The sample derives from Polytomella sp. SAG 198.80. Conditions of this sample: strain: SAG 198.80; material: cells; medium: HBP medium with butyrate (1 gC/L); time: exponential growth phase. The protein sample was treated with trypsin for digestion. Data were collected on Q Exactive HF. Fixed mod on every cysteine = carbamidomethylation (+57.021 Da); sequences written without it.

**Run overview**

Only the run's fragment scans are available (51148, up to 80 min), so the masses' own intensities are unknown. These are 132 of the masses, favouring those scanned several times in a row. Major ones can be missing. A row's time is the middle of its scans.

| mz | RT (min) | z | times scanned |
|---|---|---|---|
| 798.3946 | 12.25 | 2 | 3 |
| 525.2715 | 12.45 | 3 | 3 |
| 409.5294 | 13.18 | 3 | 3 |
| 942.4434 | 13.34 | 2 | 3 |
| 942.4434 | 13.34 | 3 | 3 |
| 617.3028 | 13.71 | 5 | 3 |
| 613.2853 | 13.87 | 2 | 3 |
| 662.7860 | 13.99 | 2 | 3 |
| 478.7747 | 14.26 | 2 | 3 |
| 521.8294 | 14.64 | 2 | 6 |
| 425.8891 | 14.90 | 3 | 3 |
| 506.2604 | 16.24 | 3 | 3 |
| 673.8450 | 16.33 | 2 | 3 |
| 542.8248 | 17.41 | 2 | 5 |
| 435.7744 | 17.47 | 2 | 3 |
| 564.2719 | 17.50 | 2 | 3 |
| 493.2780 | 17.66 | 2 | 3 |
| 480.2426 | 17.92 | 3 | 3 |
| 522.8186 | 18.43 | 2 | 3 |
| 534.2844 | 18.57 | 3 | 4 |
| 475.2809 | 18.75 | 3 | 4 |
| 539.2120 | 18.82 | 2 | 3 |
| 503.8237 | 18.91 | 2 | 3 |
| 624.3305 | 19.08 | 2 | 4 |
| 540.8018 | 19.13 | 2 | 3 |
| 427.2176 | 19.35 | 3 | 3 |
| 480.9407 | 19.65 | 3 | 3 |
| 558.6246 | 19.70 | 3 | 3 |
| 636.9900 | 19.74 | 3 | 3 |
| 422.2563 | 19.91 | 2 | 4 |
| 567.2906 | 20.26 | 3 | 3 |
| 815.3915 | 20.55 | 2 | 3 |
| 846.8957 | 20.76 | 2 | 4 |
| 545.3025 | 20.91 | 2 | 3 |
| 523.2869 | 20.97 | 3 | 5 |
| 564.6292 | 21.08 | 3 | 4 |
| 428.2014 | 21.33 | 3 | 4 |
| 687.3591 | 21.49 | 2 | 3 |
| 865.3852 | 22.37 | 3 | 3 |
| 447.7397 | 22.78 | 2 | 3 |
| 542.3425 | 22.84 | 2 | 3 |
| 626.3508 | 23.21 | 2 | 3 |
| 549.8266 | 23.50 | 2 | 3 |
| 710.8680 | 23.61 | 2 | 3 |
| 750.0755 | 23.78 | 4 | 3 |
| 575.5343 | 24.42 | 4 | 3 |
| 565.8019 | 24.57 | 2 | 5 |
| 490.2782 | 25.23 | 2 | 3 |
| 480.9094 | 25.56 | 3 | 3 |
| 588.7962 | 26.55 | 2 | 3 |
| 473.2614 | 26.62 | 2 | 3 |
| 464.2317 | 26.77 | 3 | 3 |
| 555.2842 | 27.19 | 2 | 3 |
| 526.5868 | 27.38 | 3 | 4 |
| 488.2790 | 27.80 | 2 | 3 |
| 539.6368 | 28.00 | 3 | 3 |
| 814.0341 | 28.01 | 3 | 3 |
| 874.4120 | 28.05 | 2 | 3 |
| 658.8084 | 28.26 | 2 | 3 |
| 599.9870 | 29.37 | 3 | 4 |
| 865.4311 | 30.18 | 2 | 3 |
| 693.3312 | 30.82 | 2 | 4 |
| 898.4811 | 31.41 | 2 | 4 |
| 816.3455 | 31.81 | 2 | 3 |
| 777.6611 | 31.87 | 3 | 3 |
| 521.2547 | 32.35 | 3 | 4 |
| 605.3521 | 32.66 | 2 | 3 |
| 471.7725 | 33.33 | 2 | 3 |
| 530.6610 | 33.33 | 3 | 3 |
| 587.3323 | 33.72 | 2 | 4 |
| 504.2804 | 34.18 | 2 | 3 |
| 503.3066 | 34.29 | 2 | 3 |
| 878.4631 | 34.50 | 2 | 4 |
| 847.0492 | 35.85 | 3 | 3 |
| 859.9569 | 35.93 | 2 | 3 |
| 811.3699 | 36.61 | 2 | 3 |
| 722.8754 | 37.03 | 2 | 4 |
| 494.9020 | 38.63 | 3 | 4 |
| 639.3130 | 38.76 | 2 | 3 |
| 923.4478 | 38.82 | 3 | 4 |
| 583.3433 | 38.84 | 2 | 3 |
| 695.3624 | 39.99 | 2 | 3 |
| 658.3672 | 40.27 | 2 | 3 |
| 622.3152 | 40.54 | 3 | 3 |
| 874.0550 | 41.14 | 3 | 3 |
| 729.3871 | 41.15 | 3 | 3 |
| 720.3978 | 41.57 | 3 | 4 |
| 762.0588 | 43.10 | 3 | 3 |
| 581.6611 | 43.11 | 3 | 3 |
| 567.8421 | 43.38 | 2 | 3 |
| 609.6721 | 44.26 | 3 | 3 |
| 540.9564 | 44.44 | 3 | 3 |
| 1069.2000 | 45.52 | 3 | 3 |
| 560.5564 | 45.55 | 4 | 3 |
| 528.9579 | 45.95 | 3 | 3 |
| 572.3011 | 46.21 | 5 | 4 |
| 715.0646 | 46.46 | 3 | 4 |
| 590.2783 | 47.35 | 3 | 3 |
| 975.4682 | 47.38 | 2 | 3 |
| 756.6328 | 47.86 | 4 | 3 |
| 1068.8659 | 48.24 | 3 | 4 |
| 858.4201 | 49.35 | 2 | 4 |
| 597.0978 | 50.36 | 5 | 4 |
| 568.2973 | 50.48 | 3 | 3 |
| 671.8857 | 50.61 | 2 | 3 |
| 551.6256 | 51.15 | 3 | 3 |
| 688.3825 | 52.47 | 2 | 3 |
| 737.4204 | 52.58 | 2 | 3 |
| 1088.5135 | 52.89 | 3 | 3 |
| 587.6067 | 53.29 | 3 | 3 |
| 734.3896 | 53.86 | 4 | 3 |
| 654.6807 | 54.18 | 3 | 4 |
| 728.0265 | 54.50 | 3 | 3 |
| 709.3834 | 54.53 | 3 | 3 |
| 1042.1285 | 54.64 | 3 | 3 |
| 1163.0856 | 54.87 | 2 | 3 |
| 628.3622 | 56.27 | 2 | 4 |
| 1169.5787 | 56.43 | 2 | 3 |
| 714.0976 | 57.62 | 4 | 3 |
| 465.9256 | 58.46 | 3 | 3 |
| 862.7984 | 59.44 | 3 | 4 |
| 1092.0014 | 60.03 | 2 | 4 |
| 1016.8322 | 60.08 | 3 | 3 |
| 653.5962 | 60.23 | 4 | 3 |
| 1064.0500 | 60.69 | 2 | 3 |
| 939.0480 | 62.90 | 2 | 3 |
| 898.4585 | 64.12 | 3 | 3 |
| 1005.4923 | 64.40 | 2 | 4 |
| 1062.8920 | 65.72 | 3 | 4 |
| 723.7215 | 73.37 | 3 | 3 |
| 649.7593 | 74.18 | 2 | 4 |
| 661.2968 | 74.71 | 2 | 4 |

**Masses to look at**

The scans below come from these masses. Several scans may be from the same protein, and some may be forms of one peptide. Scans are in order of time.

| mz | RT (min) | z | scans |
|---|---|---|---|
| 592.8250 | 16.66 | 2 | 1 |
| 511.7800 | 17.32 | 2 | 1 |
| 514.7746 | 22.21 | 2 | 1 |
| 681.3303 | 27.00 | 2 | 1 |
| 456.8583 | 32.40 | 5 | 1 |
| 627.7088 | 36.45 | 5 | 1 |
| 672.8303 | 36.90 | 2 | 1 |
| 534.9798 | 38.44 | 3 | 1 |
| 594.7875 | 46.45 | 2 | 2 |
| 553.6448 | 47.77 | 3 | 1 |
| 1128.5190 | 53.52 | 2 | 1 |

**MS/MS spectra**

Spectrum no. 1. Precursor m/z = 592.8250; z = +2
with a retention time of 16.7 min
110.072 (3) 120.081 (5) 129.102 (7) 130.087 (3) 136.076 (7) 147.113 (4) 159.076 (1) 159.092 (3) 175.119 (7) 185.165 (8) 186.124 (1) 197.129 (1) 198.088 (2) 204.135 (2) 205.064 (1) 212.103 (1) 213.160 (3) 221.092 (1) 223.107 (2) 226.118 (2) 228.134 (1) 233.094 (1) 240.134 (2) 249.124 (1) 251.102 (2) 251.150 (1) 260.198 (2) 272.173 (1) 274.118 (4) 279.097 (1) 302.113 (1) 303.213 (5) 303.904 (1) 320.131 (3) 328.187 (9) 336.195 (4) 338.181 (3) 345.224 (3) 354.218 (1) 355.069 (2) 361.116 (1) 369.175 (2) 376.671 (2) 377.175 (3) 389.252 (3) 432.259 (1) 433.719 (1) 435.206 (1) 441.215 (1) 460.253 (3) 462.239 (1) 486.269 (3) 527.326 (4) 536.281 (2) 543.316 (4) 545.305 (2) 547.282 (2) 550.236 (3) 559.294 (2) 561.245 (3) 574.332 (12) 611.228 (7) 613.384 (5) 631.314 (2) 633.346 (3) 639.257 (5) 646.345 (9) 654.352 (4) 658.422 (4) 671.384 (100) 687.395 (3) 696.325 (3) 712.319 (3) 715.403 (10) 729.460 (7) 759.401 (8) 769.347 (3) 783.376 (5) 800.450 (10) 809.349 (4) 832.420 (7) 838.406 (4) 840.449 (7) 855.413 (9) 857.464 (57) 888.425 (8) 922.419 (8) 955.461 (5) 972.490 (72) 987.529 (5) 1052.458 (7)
Top candidate: LVDWPAAEKR (secure, 99%)
From: superoxide dismutase (PPAR00522_LOCUS19972, A0A7S0VK88, Polytomella parva)
Identified fragments: y6 at 671.384; y8 at 972.490; y7 at 857.464; y5 at 574.332; b3 at 328.187; a2 at 185.165; y1 at 175.119; y2 at 303.213; y8-17 at 955.461; int. DW-28 at 274.118; y6(2+) at 336.195; y6-17 at 654.352; imm W at 159.092; y4-17 at 486.269; b2 at 213.160; y9(2+) at 536.281; int. PAAE at 369.175; int. PAA at 240.134; int. DW at 302.113; y3 at 432.259

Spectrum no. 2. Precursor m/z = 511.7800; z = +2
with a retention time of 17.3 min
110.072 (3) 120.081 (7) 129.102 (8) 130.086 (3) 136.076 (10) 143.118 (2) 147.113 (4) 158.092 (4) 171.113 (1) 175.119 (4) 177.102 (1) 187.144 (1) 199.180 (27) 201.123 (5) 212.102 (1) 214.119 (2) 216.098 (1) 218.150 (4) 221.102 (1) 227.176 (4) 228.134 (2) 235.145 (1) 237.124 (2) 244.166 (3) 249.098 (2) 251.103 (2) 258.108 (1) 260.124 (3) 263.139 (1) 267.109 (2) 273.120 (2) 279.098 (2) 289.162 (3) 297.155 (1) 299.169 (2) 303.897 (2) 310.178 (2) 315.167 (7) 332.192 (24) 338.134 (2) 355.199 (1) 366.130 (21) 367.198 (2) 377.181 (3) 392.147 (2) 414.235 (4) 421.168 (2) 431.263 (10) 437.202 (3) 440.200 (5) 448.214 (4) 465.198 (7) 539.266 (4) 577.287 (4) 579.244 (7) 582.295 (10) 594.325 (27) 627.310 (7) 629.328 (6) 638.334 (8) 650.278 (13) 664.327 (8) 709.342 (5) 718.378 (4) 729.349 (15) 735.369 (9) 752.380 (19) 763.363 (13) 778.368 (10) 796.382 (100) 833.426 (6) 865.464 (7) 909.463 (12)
Top candidate: LISDYVNAK (secure, 99%)
From: Glutathione S-transferase (PPAR00522_LOCUS2327, A0A7S0ULC7, Polytomella parva)
Identified fragments: y7 at 796.382; a2 at 199.180; y5 at 594.325; y3 at 332.192; int. SDY at 366.130; y8 at 909.463; y7-18 at 778.368; y4 at 431.263; imm Y at 136.076; y1-18 at 129.102; int. SDYV at 465.198; y3-17 at 315.167; y2-17 at 201.123; y1 at 147.113; y4-17 at 414.235; y2 at 218.150; b2 at 227.176; int. YVN at 377.181; y1-17 at 130.086; int. VN at 214.119; int. DY at 279.098; int. DY-28 at 251.103; int. YV-28 at 235.145; int. YV at 263.139

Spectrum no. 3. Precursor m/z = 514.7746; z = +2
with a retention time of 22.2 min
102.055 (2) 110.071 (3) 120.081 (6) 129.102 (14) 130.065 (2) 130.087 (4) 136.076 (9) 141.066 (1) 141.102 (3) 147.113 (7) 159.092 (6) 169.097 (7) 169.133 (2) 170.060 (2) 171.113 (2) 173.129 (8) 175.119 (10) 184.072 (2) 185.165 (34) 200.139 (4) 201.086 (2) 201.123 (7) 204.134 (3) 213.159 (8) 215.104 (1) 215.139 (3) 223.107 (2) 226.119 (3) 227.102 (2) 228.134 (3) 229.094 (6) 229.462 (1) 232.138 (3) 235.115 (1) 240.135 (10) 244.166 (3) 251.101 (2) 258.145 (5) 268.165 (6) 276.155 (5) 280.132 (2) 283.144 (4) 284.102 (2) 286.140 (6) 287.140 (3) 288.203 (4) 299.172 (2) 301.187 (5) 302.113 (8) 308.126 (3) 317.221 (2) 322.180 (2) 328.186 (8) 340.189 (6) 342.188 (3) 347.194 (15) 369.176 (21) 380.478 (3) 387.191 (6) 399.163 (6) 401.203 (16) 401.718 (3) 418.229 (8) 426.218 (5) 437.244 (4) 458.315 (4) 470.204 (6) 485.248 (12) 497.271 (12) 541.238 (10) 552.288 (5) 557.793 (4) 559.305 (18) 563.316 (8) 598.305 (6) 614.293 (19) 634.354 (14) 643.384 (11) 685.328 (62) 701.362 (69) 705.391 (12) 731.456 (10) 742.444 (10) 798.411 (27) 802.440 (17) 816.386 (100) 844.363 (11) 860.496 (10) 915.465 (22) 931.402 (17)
Relative to scan 1, this peptide measures about 156.10 Da lighter. Recurring here: that scan's b2 and b3. Shifted by that mass, divided by the ion's charge: that scan's y2 to 147.113 (y1 here), y3 to 276.155 (y2 here), y5 to 418.229 (y4 here), y6(2+) to 258.145 (y5(2+) here), y7 to 701.362 (y6 here).
Top candidate: LVDWPAAEK (secure, 99%)
From: superoxide dismutase (PPAR00522_LOCUS19972, A0A7S0VK88, Polytomella parva)
Identified fragments: y7 at 816.386; y6 at 701.362; a2 at 185.165; y8 at 915.465; int. PAAE at 369.176; y4-17 at 401.203; y3 at 347.194; y1-18 at 129.102; y5-18 at 497.271; int. PAA at 240.135; b3 at 328.186; b2 at 213.159; y4 at 418.229; y1 at 147.113; int. DWP at 399.163; imm W at 159.092; int. DWPA at 470.204; y2 at 276.155; y5(2+) at 258.145; y1-17 at 130.087; imm E at 102.055

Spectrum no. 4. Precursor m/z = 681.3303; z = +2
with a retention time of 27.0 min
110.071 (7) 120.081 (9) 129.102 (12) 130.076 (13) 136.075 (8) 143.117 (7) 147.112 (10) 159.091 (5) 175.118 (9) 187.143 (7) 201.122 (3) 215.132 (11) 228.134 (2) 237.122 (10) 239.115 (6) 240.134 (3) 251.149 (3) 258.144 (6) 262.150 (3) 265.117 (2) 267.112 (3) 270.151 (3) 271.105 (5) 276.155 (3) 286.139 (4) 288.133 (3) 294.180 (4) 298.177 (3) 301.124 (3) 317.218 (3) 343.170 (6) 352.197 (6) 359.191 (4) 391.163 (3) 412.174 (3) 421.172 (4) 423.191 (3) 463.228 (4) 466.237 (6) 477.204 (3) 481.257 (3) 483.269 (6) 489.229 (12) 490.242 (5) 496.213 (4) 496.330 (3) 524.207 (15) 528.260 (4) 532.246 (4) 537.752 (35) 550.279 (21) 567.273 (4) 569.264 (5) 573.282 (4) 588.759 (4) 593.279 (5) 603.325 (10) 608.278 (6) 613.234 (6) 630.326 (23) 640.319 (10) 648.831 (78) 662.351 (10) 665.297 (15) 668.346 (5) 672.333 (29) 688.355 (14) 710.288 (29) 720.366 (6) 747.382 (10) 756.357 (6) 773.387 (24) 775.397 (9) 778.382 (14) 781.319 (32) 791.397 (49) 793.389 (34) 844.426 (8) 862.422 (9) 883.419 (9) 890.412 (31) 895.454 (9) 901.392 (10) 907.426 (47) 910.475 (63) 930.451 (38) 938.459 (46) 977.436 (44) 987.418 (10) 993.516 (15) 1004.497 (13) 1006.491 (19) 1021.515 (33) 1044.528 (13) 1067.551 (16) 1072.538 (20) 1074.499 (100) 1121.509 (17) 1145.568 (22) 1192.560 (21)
Top candidate: RADFLSTFM(+15.99)EK as its M+1 isotope (probable, 85%) or anything else (outside chance, 15%)
From: superoxide dismutase (PPAR00522_LOCUS19972, A0A7S0VK88, Polytomella parva)
Identified fragments: p-64(2+) at 648.831; a8 at 910.475; b7 at 791.397; b8 at 938.459; b9-64 at 1021.515; b6-18 at 672.333; b7-18 at 773.387; y1-18 at 129.102; y1 at 147.112; b5 at 603.325; imm F at 120.081; y2-18 at 258.144; b3 at 343.170; b4 at 490.242; y9(2+) at 567.273; y3-64 at 359.191; y3 at 423.191; y2 at 276.155

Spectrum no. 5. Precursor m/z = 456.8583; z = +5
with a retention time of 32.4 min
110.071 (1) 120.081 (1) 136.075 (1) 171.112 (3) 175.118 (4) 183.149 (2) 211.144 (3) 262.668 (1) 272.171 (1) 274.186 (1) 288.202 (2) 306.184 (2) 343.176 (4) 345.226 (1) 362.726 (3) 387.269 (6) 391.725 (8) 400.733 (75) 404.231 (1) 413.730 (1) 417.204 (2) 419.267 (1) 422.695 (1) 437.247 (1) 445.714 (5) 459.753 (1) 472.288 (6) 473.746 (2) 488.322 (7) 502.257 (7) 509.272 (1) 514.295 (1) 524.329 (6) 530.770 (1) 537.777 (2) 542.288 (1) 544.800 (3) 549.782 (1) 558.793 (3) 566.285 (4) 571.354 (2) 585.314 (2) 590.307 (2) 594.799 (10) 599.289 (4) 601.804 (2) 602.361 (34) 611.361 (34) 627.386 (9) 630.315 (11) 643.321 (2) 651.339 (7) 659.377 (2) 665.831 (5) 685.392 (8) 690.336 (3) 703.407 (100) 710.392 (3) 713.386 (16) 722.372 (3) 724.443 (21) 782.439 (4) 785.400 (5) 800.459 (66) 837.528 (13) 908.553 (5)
Top candidate: unidentified

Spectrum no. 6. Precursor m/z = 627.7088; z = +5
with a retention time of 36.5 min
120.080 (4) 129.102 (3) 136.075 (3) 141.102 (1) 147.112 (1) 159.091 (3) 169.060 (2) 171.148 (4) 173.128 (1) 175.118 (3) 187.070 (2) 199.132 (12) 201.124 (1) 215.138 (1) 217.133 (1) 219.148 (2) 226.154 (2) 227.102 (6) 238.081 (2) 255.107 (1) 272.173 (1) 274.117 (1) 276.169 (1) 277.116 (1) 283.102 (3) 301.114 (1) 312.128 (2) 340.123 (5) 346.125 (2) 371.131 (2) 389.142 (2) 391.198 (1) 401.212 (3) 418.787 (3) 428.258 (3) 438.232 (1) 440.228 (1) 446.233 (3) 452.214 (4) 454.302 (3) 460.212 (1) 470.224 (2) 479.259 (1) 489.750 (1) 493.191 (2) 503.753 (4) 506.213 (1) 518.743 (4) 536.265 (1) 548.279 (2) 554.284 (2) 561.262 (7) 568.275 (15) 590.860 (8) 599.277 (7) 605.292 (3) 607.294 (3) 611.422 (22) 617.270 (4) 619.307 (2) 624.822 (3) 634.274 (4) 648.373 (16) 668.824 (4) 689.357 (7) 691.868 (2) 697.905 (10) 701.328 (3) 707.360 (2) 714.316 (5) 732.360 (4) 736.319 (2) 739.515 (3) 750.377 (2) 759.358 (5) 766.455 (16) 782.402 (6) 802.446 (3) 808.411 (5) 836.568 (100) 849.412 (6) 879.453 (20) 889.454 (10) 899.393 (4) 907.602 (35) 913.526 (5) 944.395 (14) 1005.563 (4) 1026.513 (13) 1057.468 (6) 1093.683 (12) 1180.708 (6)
Top candidate: VFEGVHLSHEIIEPFYNSM(+15.99)SIKDEAAR (probable, 90%)
From: Glutathione S-transferase (PPAR00522_LOCUS2327, A0A7S0ULC7, Polytomella parva)
Identified fragments: b10(2+) at 568.275; y6 at 689.357; y5 at 561.262; imm F at 120.080; b9(2+) at 503.753; b11(2+) at 624.822; imm Y at 136.075; y1 at 175.118; y4 at 446.233; y7 at 802.446; y11(2+) at 619.307; a2 at 219.148

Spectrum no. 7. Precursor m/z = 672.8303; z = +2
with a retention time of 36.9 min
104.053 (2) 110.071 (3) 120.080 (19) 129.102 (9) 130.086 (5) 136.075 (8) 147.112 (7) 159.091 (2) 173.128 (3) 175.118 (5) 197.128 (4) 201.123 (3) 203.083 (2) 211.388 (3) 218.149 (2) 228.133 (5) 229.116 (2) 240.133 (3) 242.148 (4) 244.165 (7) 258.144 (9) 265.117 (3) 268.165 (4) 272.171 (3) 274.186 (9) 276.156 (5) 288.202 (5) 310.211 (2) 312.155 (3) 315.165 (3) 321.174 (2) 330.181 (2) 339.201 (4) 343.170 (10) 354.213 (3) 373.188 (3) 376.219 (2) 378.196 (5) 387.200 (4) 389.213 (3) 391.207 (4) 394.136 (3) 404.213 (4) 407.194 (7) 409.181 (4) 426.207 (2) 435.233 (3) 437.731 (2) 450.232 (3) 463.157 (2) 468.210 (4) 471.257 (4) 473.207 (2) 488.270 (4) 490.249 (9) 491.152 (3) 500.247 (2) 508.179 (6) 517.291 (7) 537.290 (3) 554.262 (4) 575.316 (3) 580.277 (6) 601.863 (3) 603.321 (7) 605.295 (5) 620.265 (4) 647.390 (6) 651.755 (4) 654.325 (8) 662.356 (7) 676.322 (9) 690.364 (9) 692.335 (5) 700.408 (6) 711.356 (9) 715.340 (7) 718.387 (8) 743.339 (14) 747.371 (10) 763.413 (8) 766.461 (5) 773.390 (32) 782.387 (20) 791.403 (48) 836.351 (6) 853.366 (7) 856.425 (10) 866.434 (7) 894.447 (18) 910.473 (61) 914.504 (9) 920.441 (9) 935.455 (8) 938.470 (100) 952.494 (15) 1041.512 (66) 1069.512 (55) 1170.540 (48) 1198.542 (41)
Top candidate: RADFLSTFMEK (secure, 99%)
From: superoxide dismutase (PPAR00522_LOCUS19972, A0A7S0VK88, Polytomella parva)
Identified fragments: b8 at 938.470; a9 at 1041.512; a8 at 910.473; b9 at 1069.512; y10-18 at 1170.540; b7 at 791.403; b10 at 1198.542; b7-18 at 773.390; imm F at 120.080; b3 at 343.170; y2-18 at 258.144; y1-18 at 129.102; b6 at 690.364; b5 at 603.321; y1 at 147.112; a6 at 662.356; y3 at 407.194; y1-17 at 130.086; y2 at 276.156; b7-18(2+) at 387.200; y4 at 554.262; int. LS-28 at 173.128; int. LS at 201.123; b4-17 at 473.207; imm M at 104.053

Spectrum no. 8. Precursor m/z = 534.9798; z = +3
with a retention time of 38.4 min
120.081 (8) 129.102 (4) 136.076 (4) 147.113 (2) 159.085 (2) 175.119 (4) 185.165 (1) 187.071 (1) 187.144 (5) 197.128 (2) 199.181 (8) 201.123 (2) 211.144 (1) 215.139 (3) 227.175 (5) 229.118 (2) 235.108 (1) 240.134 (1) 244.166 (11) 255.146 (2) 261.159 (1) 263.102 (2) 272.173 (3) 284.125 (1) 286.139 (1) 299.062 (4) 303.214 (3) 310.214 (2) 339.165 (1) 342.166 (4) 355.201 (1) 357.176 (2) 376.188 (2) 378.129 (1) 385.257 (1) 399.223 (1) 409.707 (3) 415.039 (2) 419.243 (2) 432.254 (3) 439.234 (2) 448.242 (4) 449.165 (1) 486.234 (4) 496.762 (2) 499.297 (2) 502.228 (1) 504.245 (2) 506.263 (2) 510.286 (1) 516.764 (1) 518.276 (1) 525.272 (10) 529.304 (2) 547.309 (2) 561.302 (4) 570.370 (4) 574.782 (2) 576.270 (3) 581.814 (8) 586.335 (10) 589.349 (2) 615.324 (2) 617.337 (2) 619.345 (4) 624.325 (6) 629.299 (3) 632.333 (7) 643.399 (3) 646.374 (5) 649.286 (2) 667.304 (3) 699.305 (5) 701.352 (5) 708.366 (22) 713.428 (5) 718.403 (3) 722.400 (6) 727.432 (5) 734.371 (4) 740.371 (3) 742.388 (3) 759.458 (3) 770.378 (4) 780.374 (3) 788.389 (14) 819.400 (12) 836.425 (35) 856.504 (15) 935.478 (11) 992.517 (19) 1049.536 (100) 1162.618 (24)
Top candidate: LLLTLGGVQFEEKR (secure, 99%)
From: Glutathione S-transferase (PPAR00522_LOCUS2327, A0A7S0ULC7, Polytomella parva)
Identified fragments: y9 at 1049.536; y6 at 836.425; y10 at 1162.618; y5 at 708.366; y8 at 992.517; y6-17 at 819.400; y9(2+) at 525.272; imm F at 120.081; a2 at 199.181; y10(2+) at 581.814; y11(2+) at 632.333; int. LT-28 at 187.144; b2 at 227.175; y1 at 175.119; y4 at 561.302; y2 at 303.214; y6-18(2+) at 409.707; int. LT at 215.139; y3 at 432.254; p-17(3+) at 529.304; y8(2+) at 496.762; int. LT-18 at 197.128; y9-17(2+) at 516.764
Probable second peptide in the scan: QVEFYFSDSNLPR (3+), giving y2 at 272.173; b3 at 357.176; y3 at 385.257; y4 at 499.297; b4 at 504.245; y5 at 586.335; b5 at 667.304; y6 at 701.352; y7 at 788.389

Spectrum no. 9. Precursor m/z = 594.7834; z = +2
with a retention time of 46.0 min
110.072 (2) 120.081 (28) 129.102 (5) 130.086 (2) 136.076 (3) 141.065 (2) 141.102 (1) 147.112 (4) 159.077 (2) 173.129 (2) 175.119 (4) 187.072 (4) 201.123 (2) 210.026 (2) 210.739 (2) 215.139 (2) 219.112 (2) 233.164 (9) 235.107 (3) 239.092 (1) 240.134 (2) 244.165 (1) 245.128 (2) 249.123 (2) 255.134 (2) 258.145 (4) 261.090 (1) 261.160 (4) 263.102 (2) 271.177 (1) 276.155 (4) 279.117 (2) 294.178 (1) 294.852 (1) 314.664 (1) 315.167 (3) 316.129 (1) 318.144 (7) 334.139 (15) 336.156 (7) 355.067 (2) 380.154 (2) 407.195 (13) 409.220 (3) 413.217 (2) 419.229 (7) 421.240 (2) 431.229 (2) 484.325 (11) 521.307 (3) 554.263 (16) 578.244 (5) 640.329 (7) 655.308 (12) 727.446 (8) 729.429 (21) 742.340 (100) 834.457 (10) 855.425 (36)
Against scan 7, the neutral mass is about 156.09 Da lighter. Recurring here: scan 7's y1, y2, y3 and y4. Shifted by that mass: that scan's b3 to 187.072 (b2 here).
Top candidate: ADFLSTFMEK (secure, 99%)
From: superoxide dismutase (PPAR00522_LOCUS19972, A0A7S0VK88, Polytomella parva)
Identified fragments: y6 at 742.340; y7 at 855.425; imm F at 120.081; y4 at 554.263; b3 at 334.139; y3 at 407.195; y5 at 655.308; int. FL-28 at 233.164; int. STF-18 at 318.144; int. STF at 336.156; y1-18 at 129.102; y2-18 at 258.145; y2 at 276.155; y1 at 147.112; b2 at 187.072; int. FL at 261.160; int. DF-28 at 235.107; int. DF at 263.102; a2 at 159.077; int. LS at 201.123; int. FM at 279.117; int. TF at 249.123; y1-17 at 130.086; int. LS-28 at 173.129; b3-18 at 316.129; int. ME at 261.090

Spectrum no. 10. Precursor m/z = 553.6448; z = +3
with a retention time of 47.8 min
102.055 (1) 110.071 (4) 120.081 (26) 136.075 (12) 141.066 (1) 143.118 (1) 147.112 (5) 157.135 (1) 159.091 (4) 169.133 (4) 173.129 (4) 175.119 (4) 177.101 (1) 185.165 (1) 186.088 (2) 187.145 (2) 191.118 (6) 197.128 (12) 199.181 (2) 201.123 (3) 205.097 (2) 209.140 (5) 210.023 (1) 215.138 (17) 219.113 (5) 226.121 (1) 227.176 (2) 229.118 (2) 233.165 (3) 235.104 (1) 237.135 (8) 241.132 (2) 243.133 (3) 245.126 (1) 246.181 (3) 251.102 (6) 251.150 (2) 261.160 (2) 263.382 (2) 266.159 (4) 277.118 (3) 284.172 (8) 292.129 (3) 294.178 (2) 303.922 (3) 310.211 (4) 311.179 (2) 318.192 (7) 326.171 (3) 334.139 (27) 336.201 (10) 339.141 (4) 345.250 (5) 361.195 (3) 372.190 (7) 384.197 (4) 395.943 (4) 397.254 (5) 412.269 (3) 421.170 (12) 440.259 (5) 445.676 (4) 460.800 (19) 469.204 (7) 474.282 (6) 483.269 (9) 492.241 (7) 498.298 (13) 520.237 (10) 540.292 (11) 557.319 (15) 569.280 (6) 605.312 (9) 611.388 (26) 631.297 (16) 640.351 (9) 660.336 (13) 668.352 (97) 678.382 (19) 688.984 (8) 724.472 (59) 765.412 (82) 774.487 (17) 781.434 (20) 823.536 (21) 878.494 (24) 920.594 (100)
Top candidate: EIFADYPVLLTLHK (secure, 99%)
From: Glutathione S-transferase (PPAR00522_LOCUS2327, A0A7S0ULC7, Polytomella parva)
Identified fragments: y8 at 920.594; y6 at 724.472; int. FAD at 334.139; imm F at 120.081; y5 at 611.388; y7 at 823.536; y8(2+) at 460.800; a2 at 215.138; y4 at 498.298; imm Y at 136.075; y2 at 284.172; b3-18 at 372.190; y3 at 397.254; y1 at 147.112; imm H at 110.071; int. PVL at 310.211; y2-18 at 266.159; y7(2+) at 412.269; b2 at 243.133; a1 at 102.055

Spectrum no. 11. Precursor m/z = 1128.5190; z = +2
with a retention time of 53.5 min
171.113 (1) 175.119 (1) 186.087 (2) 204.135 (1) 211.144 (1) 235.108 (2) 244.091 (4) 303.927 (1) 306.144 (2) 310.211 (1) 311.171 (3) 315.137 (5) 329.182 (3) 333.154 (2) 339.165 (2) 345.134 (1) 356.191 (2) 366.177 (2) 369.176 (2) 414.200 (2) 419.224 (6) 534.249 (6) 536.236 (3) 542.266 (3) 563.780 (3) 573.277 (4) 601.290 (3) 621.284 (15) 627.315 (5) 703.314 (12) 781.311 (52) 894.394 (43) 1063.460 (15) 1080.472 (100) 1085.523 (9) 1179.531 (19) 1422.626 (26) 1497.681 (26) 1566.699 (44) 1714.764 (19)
Top candidate: ADGLGQFGSGWVWLCSDSQGK as its M+1 isotope (secure, 98%)
From: superoxide dismutase (PPAR00522_LOCUS19972, A0A7S0VK88, Polytomella parva)
Identified fragments: y9 at 1080.472; y7 at 781.311; y14 at 1566.699; y8 at 894.394; y12 at 1422.626; y10 at 1179.531; y6 at 621.284; y9-17 at 1063.460; y12-17(2+) at 703.314; y4 at 419.224; y5 at 534.249; b3 at 244.091; b6 at 542.266; b5 at 414.200; int. GQF at 333.154; int. GQ at 186.087; b4-18 at 339.165; int. GLGQ at 356.191; int. GL at 171.113; y2 at 204.135

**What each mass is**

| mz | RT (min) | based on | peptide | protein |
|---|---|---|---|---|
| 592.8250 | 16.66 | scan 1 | LVDWPAAEKR | superoxide dismutase (A0A7S0VK88) |
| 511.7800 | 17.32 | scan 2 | LISDYVNAK | Glutathione S-transferase (A0A7S0ULC7) |
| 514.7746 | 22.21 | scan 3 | LVDWPAAEK | superoxide dismutase (A0A7S0VK88) |
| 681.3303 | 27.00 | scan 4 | RADFLSTFM(+15.99)EK as its M+1 isotope | superoxide dismutase (A0A7S0VK88) |
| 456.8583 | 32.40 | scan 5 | not assigned | - |
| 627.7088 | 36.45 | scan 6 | VFEGVHLSHEIIEPFYNSM(+15.99)SIKDEAAR | Glutathione S-transferase (A0A7S0ULC7) |
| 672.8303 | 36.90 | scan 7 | RADFLSTFMEK | superoxide dismutase (A0A7S0VK88) |
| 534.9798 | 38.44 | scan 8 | LLLTLGGVQFEEKR | Glutathione S-transferase (A0A7S0ULC7) |
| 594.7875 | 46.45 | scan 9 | ADFLSTFMEK | superoxide dismutase (A0A7S0VK88) |
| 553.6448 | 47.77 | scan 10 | EIFADYPVLLTLHK | Glutathione S-transferase (A0A7S0ULC7) |
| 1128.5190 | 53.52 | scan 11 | ADGLGQFGSGWVWLCSDSQGK as its M+1 isotope | superoxide dismutase (A0A7S0VK88) |

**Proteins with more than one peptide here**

- Scans 1, 3, 4, 7, 9 and 11: 5 peptides of superoxide dismutase (PPAR00522_LOCUS19972, A0A7S0VK88, Polytomella parva). These scans cover residues 191-211 and 249-269 of its 281 residues.
- Scans 2, 6, 8 and 10: 4 peptides of Glutathione S-transferase (PPAR00522_LOCUS2327, A0A7S0ULC7, Polytomella parva). These scans cover residues 19-32, 90-116, 134-142 and 182-195 of its 221 residues.